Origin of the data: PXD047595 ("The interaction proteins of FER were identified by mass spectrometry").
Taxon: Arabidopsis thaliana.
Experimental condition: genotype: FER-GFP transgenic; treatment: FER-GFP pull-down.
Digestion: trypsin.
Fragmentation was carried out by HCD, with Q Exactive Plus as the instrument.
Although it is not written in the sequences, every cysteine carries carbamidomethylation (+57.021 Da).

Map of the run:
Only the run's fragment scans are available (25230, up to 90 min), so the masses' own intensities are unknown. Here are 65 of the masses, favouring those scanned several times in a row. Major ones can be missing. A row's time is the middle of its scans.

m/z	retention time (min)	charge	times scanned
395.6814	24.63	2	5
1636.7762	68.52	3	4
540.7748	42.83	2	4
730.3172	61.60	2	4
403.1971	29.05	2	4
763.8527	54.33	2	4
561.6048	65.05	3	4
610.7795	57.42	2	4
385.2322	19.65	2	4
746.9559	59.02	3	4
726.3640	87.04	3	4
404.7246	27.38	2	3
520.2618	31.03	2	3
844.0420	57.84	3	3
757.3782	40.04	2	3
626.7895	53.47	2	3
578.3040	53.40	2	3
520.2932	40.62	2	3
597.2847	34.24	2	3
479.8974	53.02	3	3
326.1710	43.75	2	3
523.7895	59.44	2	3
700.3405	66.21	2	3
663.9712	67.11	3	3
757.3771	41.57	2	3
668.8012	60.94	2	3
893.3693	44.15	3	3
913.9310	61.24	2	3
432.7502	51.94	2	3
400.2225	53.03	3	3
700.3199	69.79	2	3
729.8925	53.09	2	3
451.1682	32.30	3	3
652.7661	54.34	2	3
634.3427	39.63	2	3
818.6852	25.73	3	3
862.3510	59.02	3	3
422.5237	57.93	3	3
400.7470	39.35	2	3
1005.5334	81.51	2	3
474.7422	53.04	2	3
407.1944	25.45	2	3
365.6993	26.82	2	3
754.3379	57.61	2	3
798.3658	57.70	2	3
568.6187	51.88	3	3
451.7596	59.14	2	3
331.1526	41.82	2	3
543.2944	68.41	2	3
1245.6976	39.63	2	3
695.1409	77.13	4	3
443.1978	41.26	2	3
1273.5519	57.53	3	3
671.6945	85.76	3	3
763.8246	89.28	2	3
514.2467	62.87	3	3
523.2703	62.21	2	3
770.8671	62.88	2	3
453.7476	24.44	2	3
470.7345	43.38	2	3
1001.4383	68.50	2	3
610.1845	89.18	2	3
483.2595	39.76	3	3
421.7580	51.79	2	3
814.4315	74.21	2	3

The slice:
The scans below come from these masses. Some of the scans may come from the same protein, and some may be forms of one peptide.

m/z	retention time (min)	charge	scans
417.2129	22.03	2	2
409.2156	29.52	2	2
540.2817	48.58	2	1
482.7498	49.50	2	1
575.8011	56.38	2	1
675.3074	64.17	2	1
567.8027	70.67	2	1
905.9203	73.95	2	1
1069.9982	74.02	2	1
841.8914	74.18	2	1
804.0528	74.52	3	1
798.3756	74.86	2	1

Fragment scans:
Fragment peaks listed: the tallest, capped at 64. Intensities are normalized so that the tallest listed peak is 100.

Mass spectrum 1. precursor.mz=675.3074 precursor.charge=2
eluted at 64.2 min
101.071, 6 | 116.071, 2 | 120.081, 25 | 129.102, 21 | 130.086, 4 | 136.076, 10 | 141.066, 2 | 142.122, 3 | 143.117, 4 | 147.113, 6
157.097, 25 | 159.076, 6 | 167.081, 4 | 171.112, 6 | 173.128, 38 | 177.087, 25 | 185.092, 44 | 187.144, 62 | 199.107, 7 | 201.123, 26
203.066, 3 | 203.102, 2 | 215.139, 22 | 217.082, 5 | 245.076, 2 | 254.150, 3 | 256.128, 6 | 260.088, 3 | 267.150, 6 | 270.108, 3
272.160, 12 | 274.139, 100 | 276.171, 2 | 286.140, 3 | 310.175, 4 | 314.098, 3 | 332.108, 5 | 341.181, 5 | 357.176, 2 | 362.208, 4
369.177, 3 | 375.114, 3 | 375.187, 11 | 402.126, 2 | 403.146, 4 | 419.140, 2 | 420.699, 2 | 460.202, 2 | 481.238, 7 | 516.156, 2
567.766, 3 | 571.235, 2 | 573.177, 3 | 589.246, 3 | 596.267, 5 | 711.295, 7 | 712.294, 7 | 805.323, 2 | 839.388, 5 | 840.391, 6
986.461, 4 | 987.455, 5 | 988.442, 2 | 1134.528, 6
Peaks accounted for: 274.139 y3 | 173.128 a2 | 201.123 b2 | 177.087 y2 | 272.160 b3 | 375.187 y4 | 159.076 y2-18 | 256.128 y3-18 | 332.108 int SED | 341.181 b4-18 | 403.146 int ASED | 254.150 b3-18 | 375.114 int DSDG | 314.098 int SED-18 | 260.088 int SDG | 286.140 int DGL | 357.176 y4-18 | 419.140 int SEDS | 805.323 b8
Interpretation: SLASEDSDGLTPSA
Conf.: high, 90%
Source protein: Receptor-like protein kinase FERONIA (FER, Q9SCZ4)

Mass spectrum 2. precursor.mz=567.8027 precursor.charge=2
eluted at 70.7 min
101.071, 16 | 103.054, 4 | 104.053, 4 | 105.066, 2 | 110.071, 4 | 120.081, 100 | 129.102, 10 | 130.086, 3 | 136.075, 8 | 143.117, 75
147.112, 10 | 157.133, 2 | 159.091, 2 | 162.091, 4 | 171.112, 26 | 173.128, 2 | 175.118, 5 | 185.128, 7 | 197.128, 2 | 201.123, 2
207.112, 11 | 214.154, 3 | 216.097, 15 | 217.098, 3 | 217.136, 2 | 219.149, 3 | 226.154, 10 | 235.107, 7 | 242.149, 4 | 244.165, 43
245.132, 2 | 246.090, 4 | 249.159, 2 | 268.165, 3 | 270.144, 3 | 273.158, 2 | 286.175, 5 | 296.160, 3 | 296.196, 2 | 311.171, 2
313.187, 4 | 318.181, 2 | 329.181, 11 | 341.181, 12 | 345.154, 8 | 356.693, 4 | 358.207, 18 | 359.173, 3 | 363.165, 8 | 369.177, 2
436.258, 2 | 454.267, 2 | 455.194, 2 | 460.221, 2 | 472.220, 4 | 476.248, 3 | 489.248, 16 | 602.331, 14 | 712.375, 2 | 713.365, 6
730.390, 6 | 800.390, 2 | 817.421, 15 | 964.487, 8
Peaks accounted for: 120.081 F immonium | 143.117 a2 | 244.165 y2 | 171.112 b2 | 358.207 y3 | 489.248 y4 | 101.071 Q immonium | 817.421 y7 | 216.097 int SQ | 602.331 y5 | 341.181 y3-17 | 329.181 int SQI | 207.112 int FS-28 | 129.102 y1-18 | 147.112 y1 | 226.154 y2-18 | 964.487 y8 | 363.165 int FSQ | 345.154 int FSQ-18 | 235.107 int FS | 730.390 y6 | 713.365 y6-17 | 472.220 y4-17 | 104.053 M immonium | 242.149 int QI | 246.090 int MN | 476.248 int FSQI | 214.154 int QI-28 | 359.173 int IMN | 130.086 y1-17 | 217.098 int FS-18 | 460.221 int SQIM | 800.390 y7-17 | 311.171 int SQI-18 | 245.132 int IM | 318.181 b3 | 217.136 int IM-28
Interpretation: AVFSQIMNPK
Conf.: very high, 99%
Source protein: Receptor-like protein kinase FERONIA (FER, Q9SCZ4)

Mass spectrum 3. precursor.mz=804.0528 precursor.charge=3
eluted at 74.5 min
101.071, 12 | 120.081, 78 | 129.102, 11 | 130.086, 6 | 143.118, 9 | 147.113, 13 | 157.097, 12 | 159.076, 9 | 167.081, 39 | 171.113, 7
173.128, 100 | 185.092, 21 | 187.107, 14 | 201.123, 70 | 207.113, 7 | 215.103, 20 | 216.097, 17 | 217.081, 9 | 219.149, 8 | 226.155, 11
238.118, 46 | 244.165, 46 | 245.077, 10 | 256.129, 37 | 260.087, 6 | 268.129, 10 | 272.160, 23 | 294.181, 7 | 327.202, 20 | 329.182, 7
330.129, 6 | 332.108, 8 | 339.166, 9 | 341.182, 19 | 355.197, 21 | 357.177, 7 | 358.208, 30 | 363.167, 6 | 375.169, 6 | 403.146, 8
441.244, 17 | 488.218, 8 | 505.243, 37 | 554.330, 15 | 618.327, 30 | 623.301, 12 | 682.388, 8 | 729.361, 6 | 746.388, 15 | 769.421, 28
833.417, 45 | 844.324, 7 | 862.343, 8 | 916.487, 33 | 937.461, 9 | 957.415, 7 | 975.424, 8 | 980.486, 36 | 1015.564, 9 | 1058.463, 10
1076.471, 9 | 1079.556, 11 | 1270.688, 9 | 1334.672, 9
Compared with scan 1, the neutral mass is about 1060.54 Da heavier. Recurring here: scan 1's b2 and b3. Moved by the same mass: scan 1's y3 to 1334.672 (y12 here).
Peaks accounted for: 173.128 a2 | 120.081 F immonium | 201.123 b2 | 238.118 int PSA-18 | 244.165 y2 | 833.417 y7 | 167.081 int PS-18 | 256.129 int PSA | 505.243 y4 | 980.486 y8 | 916.487 y8-64 | 618.327 y5 | 358.208 y3 | 769.421 y7-64 | 272.160 b3 | 185.092 int PS | 355.197 int PSAV | 341.182 b4-18 | 441.244 y4-64 | 216.097 int SQ | 746.388 y6 | 554.330 y5-64 | 147.113 y1 | 101.071 Q immonium | 157.097 int PS-28 | 129.102 y1-18 | 226.155 y2-18 | 1079.556 y9 | 1058.463 b11-18 | 245.077 int ED | 217.081 int SE | 1076.471 b11 | 143.118 int GL-28 | 1334.672 y12 | 159.076 int AS | 682.388 y6-64 | 332.108 int SED | 862.343 b9 | 488.218 y4-17 | 403.146 int ASED | 975.424 b10 | 844.324 b9-18 | 171.113 int GL | 329.182 int SQI | 357.177 int TPSA | 957.415 b10-18 | 130.086 y1-17 | 260.087 int SDG | 363.167 int FSQ | 729.361 y6-17 | 375.169 int IM(ox)N
Interpretation: SLASEDSDGLTPSAVFSQIM(ox)NPK
Conf.: very high, 99%
Source protein: Receptor-like protein kinase FERONIA (FER, Q9SCZ4)

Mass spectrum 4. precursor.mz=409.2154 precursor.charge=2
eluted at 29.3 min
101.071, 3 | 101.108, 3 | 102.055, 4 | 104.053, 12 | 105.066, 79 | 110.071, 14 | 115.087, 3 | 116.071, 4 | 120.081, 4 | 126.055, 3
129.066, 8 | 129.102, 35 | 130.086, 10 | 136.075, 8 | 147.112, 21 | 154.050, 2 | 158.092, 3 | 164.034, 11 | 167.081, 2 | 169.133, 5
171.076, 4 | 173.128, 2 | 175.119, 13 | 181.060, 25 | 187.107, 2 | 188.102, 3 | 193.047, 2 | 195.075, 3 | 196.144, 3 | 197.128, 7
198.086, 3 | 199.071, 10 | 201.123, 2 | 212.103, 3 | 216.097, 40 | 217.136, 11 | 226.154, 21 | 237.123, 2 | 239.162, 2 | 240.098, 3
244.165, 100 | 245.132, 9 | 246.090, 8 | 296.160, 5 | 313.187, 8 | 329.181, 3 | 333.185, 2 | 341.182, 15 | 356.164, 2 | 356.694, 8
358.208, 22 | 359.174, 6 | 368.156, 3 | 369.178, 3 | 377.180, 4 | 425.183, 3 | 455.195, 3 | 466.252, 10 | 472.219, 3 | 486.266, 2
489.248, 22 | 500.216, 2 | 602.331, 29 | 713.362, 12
Relative to scan 2, the neutral mass is about 317.17 Da lighter. Recurring here: that scan's y1, y2, y3, y4 and y5.
Peaks accounted for: 244.165 y2 | 216.097 b2 | 129.102 y1-18 | 602.331 y5 | 358.208 y3 | 489.248 y4 | 226.154 y2-18 | 147.112 y1 | 341.182 y3-17 | 713.362 y6-17 | 104.053 M immonium | 217.136 int IM-28 | 130.086 y1-17 | 199.071 b2-17 | 245.132 int IM | 246.090 int MN | 359.174 int IMN | 472.219 y4-17 | 101.071 Q immonium | 198.086 b2-18 | 101.108 K immonium | 188.102 a2 | 329.181 b3 | 212.103 int NP
Interpretation: SQIMNPK
Conf.: very high, 99%
Source protein: Receptor-like protein kinase FERONIA (FER, Q9SCZ4)

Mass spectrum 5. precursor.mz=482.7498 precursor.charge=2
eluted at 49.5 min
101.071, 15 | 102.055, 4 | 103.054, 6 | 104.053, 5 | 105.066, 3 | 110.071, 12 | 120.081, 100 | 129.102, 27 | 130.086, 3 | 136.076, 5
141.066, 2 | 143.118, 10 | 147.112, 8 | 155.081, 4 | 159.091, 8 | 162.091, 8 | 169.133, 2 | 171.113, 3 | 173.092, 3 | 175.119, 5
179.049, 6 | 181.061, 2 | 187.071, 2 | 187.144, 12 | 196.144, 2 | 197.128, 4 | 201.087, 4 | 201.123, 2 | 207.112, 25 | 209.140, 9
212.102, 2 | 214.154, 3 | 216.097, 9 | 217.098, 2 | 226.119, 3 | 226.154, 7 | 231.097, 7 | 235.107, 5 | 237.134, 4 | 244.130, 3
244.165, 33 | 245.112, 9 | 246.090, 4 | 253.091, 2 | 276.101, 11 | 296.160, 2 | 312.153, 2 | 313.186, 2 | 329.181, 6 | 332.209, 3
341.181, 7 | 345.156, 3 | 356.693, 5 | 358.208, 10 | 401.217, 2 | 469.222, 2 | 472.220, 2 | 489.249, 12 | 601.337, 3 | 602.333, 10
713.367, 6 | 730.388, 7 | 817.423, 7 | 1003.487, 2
Relative to scan 4, the neutral mass is about 147.07 Da heavier. Recurring here: scan 4's y1, y2, y3, y4 and y5.
Peaks accounted for: 120.081 F immonium | 244.165 y2 | 129.102 y1-18 | 207.112 a2 | 101.071 Q immonium | 489.249 y4 | 602.333 y5 | 358.208 y3 | 216.097 int SQ | 147.112 y1 | 226.154 y2-18 | 341.181 y3-17 | 730.388 y6 | 817.423 y7 | 713.367 y6-17 | 329.181 int SQI | 235.107 b2 | 104.053 M immonium | 246.090 int MN | 130.086 y1-17 | 345.156 b3-18 | 472.220 y4-17 | 212.102 int NP | 217.098 b2-18
Interpretation: FSQIMNPK
Conf.: very high, 99%
Source protein: Receptor-like protein kinase FERONIA (FER, Q9SCZ4)

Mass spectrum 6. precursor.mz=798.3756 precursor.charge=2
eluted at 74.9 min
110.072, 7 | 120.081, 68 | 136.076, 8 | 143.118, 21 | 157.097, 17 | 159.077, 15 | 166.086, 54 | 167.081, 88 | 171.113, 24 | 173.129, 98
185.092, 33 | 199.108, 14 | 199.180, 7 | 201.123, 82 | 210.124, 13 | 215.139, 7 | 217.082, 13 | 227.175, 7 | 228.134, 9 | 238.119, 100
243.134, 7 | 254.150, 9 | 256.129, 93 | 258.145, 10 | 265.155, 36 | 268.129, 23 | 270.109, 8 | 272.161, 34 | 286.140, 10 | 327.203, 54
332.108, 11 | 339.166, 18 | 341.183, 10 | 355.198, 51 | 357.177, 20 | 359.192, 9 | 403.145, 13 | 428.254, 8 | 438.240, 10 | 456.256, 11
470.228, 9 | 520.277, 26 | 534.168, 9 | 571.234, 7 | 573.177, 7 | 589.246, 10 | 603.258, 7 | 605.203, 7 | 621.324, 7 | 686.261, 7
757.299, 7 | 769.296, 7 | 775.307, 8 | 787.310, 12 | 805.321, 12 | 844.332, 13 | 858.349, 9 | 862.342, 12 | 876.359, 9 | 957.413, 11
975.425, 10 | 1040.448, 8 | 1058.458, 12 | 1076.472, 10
Against scan 1, this peptide measures about 246.14 Da heavier. Recurring here: that scan's b2, b3 and b8. Shifted by that mass: that scan's y3 to 520.277 (y5 here), y4 to 621.324 (y6 here).
Peaks accounted for: 238.119 int PSA-18 | 173.129 a2 | 256.129 int PSA | 201.123 b2 | 120.081 F immonium | 166.086 y1 | 355.198 int PSAV | 265.155 y2 | 272.161 b3 | 520.277 y5 | 357.177 int TPSA | 844.332 b9-18 | 403.145 int ASED | 805.321 b8 | 862.342 b9 | 1058.458 b11-18 | 787.310 b8-18 | 332.108 int SED | 957.413 b10-18 | 1076.472 b11 | 258.145 int SAV | 286.140 int DGL | 975.425 b10 | 341.183 b4-18 | 359.192 b4 | 254.150 b3-18 | 470.228 b5-18 | 621.324 y6 | 603.258 b6
Interpretation: SLASEDSDGLTPSAVF
Conf.: very high, 99%
Source protein: Receptor-like protein kinase FERONIA (FER, Q9SCZ4)

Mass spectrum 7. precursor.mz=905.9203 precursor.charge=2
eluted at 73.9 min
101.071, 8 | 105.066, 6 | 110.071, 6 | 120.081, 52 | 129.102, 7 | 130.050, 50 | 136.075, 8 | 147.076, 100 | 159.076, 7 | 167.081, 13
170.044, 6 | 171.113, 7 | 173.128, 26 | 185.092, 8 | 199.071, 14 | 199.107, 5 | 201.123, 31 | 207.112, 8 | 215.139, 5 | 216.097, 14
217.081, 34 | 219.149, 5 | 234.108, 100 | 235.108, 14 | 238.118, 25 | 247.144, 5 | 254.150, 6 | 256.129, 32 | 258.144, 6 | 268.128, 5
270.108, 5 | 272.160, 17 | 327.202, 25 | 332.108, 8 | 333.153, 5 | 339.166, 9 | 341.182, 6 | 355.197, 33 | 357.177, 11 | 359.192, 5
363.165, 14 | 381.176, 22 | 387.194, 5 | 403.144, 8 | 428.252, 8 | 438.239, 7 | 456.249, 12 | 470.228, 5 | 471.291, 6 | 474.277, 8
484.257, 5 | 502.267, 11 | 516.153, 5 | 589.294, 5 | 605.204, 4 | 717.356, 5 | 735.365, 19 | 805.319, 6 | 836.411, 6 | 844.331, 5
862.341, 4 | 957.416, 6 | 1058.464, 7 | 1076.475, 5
Relative to scan 6, the neutral mass is about 215.09 Da heavier. Recurring here: that scan's b2, b3, b4, b8, b9 and b11. Moved by the same mass: scan 6's y1 to 381.176 (y3 here), y5 to 735.365 (y7 here), y6 to 836.411 (y8 here).
Peaks accounted for: 234.108 y2 | 147.076 y1 | 120.081 F immonium | 130.050 y1-17 | 217.081 y2-17 | 355.197 int PSAV | 256.129 int PSA | 201.123 b2 | 173.128 a2 | 238.118 int PSA-18 | 381.176 y3 | 735.365 y7 | 272.160 b3 | 216.097 y2-18 | 235.108 int FS | 363.165 y3-18 | 167.081 int PS-18 | 502.267 int PSAVF | 357.177 int TPSA | 332.108 int SED | 207.112 int FS-28 | 185.092 int PS | 101.071 Q immonium | 403.144 int ASED | 171.113 int GL | 1058.464 b11-18 | 159.076 int AS | 258.144 int SAV | 836.411 y8 | 805.319 b8 | 957.416 b10-18 | 341.182 b4-18 | 254.150 b3-18 | 1076.475 b11 | 247.144 int VF | 199.107 int TP | 219.149 int VF-28 | 844.331 b9-18 | 470.228 b5-18 | 717.356 y7-18 | 215.139 int LT | 589.294 int PSAVFS | 359.192 b4 | 862.341 b9
Interpretation: SLASEDSDGLTPSAVFSQ
Conf.: very high, 99%
Source protein: Receptor-like protein kinase FERONIA (FER, Q9SCZ4)

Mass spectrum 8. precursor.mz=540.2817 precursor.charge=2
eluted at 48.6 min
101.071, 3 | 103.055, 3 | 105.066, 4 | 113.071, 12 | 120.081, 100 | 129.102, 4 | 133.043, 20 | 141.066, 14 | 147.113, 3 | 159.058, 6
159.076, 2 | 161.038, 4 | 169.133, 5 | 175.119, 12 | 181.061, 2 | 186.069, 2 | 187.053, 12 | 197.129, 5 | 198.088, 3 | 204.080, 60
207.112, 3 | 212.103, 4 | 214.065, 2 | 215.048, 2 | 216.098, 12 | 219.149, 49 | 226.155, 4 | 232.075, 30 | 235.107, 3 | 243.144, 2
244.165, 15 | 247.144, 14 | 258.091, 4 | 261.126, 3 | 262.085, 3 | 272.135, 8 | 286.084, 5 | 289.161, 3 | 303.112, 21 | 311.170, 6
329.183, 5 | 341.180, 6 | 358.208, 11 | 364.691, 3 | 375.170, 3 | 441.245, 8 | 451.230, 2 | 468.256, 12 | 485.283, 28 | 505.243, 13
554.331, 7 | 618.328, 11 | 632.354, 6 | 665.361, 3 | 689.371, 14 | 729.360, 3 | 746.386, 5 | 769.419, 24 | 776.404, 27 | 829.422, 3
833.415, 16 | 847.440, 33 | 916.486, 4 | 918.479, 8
Compared with scan 3, this peptide measures about 1330.59 Da lighter. Shared peaks include that scan's y1, y2, y3, y4, y5, y6 and y7.
Peaks accounted for: 120.081 F immonium | 219.149 a2 | 769.419 y7-64 | 833.415 y7 | 244.165 y2 | 247.144 b2 | 505.243 y4 | 358.208 y3 | 618.328 y5 | 441.245 y4-64 | 554.331 y5-64 | 311.170 int SQI-18 | 341.180 y3-17 | 329.183 int SQI | 746.386 y6 | 226.155 y2-18 | 916.486 y8-64 | 129.102 y1-18 | 375.170 int IM(ox)N | 147.113 y1 | 729.360 y6-17 | 101.071 Q immonium
Interpretation: VFSQIM(ox)NPK
Conf.: very high, 99%
Source protein: Receptor-like protein kinase FERONIA (FER, Q9SCZ4)

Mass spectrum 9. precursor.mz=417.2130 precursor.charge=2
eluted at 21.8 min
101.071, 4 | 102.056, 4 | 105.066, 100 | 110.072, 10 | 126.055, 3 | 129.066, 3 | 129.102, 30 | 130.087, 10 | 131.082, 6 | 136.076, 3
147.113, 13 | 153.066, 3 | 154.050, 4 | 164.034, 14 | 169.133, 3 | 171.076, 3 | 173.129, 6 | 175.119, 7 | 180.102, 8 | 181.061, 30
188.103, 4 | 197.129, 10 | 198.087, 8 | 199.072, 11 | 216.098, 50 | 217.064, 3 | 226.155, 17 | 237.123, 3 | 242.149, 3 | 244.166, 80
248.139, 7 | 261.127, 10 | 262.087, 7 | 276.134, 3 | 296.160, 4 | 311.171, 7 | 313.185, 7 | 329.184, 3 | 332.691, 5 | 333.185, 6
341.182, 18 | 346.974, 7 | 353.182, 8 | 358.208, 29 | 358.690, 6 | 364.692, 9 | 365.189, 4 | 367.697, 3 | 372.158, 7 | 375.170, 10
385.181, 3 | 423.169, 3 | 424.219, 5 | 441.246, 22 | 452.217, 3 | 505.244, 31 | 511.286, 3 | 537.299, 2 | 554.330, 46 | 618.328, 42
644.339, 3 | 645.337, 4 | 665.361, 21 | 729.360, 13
Against scan 4, the neutral mass is about 16.00 Da heavier. Shared peaks include that scan's b2, b3, y1, y2 and y3. Moved by the same mass: that scan's y4 to 505.244, y5 to 618.328.
Peaks accounted for: 244.166 y2 | 216.098 b2 | 554.330 y5-64 | 618.328 y5 | 505.244 y4 | 129.102 y1-18 | 358.208 y3 | 441.246 y4-64 | 341.182 y3-17 | 226.155 y2-18 | 147.113 y1 | 729.360 y6-17 | 199.072 b2-17 | 130.087 y1-17 | 375.170 int IM(ox)N | 198.087 b2-18 | 311.171 b3-18 | 188.103 a2 | 101.071 Q immonium | 329.184 b3
Interpretation: SQIM(ox)NPK
Conf.: very high, 99%
Source protein: Receptor-like protein kinase FERONIA (FER, Q9SCZ4)

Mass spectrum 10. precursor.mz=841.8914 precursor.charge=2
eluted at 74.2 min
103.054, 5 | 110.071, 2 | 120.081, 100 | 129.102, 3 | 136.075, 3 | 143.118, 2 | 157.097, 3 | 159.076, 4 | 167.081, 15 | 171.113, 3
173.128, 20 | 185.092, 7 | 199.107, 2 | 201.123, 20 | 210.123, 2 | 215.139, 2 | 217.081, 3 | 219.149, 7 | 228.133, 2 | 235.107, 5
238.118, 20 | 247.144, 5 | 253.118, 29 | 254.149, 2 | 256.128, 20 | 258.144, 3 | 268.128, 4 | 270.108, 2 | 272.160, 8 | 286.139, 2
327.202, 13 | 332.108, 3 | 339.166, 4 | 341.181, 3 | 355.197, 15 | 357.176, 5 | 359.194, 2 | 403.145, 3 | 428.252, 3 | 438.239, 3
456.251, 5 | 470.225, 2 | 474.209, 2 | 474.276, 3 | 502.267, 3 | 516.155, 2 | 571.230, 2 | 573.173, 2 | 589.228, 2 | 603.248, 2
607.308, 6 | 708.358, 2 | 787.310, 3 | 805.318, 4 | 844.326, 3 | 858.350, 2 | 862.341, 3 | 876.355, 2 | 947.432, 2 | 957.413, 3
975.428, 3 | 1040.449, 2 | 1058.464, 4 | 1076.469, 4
Against scan 6, this peptide measures about 87.03 Da heavier. The peaks in common include that scan's b2, b3, b4, b8, b9, b10 and b11. Moved by the same mass: scan 6's y1 to 253.118 (y2 here), y5 to 607.308 (y6 here), y6 to 708.358 (y7 here).
Peaks accounted for: 120.081 F immonium | 253.118 y2 | 238.118 int PSA-18 | 256.128 int PSA | 201.123 b2 | 173.128 a2 | 167.081 int PS-18 | 355.197 int PSAV | 272.160 b3 | 219.149 int VF-28 | 185.092 int PS | 607.308 y6 | 235.107 y2-18 | 357.176 int TPSA | 247.144 int VF | 1058.464 b11-18 | 159.076 int AS | 1076.469 b11 | 805.318 b8 | 844.326 b9-18 | 171.113 int GL | 332.108 int SED | 975.428 b10 | 403.145 int ASED | 217.081 int SE | 862.341 b9 | 341.181 b4-18 | 502.267 int PSAVF | 957.413 b10-18 | 258.144 int SAV | 157.097 int PS-28 | 787.310 b8-18 | 143.118 int GL-28 | 199.107 int TP | 286.139 int DGL | 470.225 b5-18 | 254.149 b3-18 | 947.432 a10 | 708.358 y7 | 215.139 int LT | 359.194 b4
Interpretation: SLASEDSDGLTPSAVFS
Conf.: very high, 99%
Source protein: Receptor-like protein kinase FERONIA (FER, Q9SCZ4)

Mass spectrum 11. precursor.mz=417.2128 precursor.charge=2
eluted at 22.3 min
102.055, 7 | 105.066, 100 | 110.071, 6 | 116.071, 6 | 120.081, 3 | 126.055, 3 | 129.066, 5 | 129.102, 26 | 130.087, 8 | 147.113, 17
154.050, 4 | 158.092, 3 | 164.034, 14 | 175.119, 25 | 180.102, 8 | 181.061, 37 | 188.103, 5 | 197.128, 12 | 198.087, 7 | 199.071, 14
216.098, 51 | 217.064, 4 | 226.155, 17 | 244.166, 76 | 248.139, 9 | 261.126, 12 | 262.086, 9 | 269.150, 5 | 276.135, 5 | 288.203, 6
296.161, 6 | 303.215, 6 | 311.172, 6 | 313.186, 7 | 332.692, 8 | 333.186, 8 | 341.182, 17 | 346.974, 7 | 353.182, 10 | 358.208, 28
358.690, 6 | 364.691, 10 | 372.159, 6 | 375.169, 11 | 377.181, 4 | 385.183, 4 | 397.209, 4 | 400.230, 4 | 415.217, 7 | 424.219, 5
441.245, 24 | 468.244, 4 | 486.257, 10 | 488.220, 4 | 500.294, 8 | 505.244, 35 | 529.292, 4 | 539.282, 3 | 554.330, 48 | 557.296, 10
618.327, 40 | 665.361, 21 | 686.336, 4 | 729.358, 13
Same precursor as scan 9. Shared peaks include that scan's b2, y1, y2, y3, y4 and y5.
Peaks accounted for: 244.166 y2 | 216.098 b2 | 554.330 y5-64 | 618.327 y5 | 505.244 y4 | 358.208 y3 | 129.102 y1-18 | 441.245 y4-64 | 147.113 y1 | 226.155 y2-18 | 341.182 y3-17 | 199.071 b2-17 | 729.358 y6-17 | 375.169 int IM(ox)N | 130.087 y1-17 | 198.087 b2-18 | 311.172 b3-18 | 188.103 a2 | 488.220 y4-17
Interpretation: SQIM(ox)NPK
Conf.: very high, 99%
Source protein: Receptor-like protein kinase FERONIA (FER, Q9SCZ4)

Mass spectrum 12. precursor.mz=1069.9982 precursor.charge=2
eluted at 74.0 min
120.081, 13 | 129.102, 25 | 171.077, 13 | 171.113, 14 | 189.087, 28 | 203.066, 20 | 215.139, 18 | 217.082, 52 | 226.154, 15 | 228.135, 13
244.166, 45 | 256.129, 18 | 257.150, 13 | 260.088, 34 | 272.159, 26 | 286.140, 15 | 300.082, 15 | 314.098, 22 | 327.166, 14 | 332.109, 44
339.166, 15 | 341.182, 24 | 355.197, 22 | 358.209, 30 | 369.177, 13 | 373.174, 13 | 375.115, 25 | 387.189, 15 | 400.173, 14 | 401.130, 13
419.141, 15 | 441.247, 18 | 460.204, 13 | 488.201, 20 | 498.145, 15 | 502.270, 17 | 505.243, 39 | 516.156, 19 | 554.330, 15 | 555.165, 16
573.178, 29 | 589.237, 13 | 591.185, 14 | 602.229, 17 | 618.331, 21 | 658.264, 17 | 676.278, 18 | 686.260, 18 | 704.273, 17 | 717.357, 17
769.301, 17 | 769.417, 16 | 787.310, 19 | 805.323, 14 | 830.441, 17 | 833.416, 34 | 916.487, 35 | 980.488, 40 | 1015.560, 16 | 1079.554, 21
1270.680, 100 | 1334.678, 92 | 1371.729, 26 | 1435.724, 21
Relative to scan 3, the neutral mass is about 271.15 Da lighter. Shared peaks include that scan's y2, y3, y4, y5, y7, y8, y9 and y12. Moved by the same mass: that scan's b9 to 591.185 (b6 here), b10 to 704.273 (b7 here), b11 to 805.323 (b8 here).
Peaks accounted for: 1270.680 y12-64 | 1334.678 y12 | 217.082 b2 | 244.166 y2 | 332.109 b3 | 980.488 y8 | 505.243 y4 | 916.487 y8-64 | 833.416 y7 | 260.088 int SDG | 358.209 y3 | 573.178 b6-18 | 189.087 a2 | 1371.729 y13-64 | 272.159 int GLT | 375.115 int DSDG | 129.102 y1-18 | 341.182 y3-17 | 314.098 b3-18 | 355.197 int PSAV | 1435.724 y13 | 618.331 y5 | 1079.554 y9 | 203.066 int DS | 787.310 b8-18 | 516.156 b5-18 | 676.278 a7 | 686.260 b7-18 | 256.129 int PSA | 441.247 y4-64 | 215.139 int LT | 704.273 b7 | 769.417 y7-64 | 1015.560 y9-64 | 286.140 int DGL | 387.189 int DGLT | 554.330 y5-64 | 226.154 y2-18 | 419.141 b4 | 591.185 b6 | 171.113 int GL | 805.323 b8 | 401.130 b4-18 | 120.081 F immonium | 373.174 int SDGL
Interpretation: SEDSDGLTPSAVFSQIM(ox)NPK
Conf.: very high, 99%
Source protein: Receptor-like protein kinase FERONIA (FER, Q9SCZ4)

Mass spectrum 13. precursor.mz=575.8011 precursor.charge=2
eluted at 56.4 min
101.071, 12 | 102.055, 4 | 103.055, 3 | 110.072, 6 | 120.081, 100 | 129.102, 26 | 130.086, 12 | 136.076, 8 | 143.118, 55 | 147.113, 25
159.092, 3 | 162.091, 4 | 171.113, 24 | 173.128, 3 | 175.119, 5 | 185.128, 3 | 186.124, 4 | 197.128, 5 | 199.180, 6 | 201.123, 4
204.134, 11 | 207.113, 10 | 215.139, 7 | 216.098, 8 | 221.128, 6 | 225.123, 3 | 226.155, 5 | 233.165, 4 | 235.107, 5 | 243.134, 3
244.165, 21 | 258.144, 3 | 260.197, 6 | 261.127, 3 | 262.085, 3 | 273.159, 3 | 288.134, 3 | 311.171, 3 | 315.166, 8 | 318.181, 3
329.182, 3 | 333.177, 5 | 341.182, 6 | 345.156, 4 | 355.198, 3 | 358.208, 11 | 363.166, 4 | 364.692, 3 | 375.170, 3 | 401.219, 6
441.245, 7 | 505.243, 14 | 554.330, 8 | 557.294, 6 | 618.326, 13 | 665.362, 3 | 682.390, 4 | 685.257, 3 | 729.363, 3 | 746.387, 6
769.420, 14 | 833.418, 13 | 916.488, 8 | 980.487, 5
Relative to scan 2, the neutral mass is about 16.00 Da heavier. Shared peaks include scan 2's b2, b3, y1, y2 and y3. Shifted by that mass: scan 2's y4 to 505.243, y5 to 618.326, y6 to 746.387, y7 to 833.418, y8 to 980.487.
Peaks accounted for: 120.081 F immonium | 143.118 a2 | 129.102 y1-18 | 147.113 y1 | 171.113 b2 | 244.165 y2 | 505.243 y4 | 769.420 y7-64 | 618.326 y5 | 833.418 y7 | 130.086 y1-17 | 101.071 Q immonium | 358.208 y3 | 207.113 int FS-28 | 916.488 y8-64 | 216.098 int SQ | 554.330 y5-64 | 441.245 y4-64 | 341.182 y3-17 | 746.387 y6 | 235.107 int FS | 980.487 y8 | 226.155 y2-18 | 363.166 int FSQ | 345.156 int FSQ-18 | 682.390 y6-64 | 729.363 y6-17 | 311.171 int SQI-18 | 375.170 int IM(ox)N | 262.085 int M(ox)N | 329.182 int SQI | 318.181 b3 | 261.127 int IM(ox)
Interpretation: AVFSQIM(ox)NPK
Conf.: very high, 99%
Source protein: Receptor-like protein kinase FERONIA (FER, Q9SCZ4)

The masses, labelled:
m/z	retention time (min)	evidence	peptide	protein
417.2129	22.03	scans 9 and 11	SQIM(ox)NPK	FER
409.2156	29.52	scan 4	SQIMNPK	FER
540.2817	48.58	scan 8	VFSQIM(ox)NPK	FER
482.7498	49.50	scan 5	FSQIMNPK	FER
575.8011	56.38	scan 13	AVFSQIM(ox)NPK	FER
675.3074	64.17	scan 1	SLASEDSDGLTPSA	FER
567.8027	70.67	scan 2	AVFSQIMNPK	FER
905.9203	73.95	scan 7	SLASEDSDGLTPSAVFSQ	FER
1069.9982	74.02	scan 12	SEDSDGLTPSAVFSQIM(ox)NPK	FER
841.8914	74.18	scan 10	SLASEDSDGLTPSAVFS	FER
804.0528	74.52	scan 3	SLASEDSDGLTPSAVFSQIM(ox)NPK	FER
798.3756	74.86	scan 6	SLASEDSDGLTPSAVF	FER

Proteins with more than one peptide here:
- Scans 1, 2, 3, 4, 5, 6, 7, 8, 9, 10, 11, 12 and 13: 10 peptides of Receptor-like protein kinase FERONIA (FER, Q9SCZ4). These scans cover residues 871-893 of its 895 residues.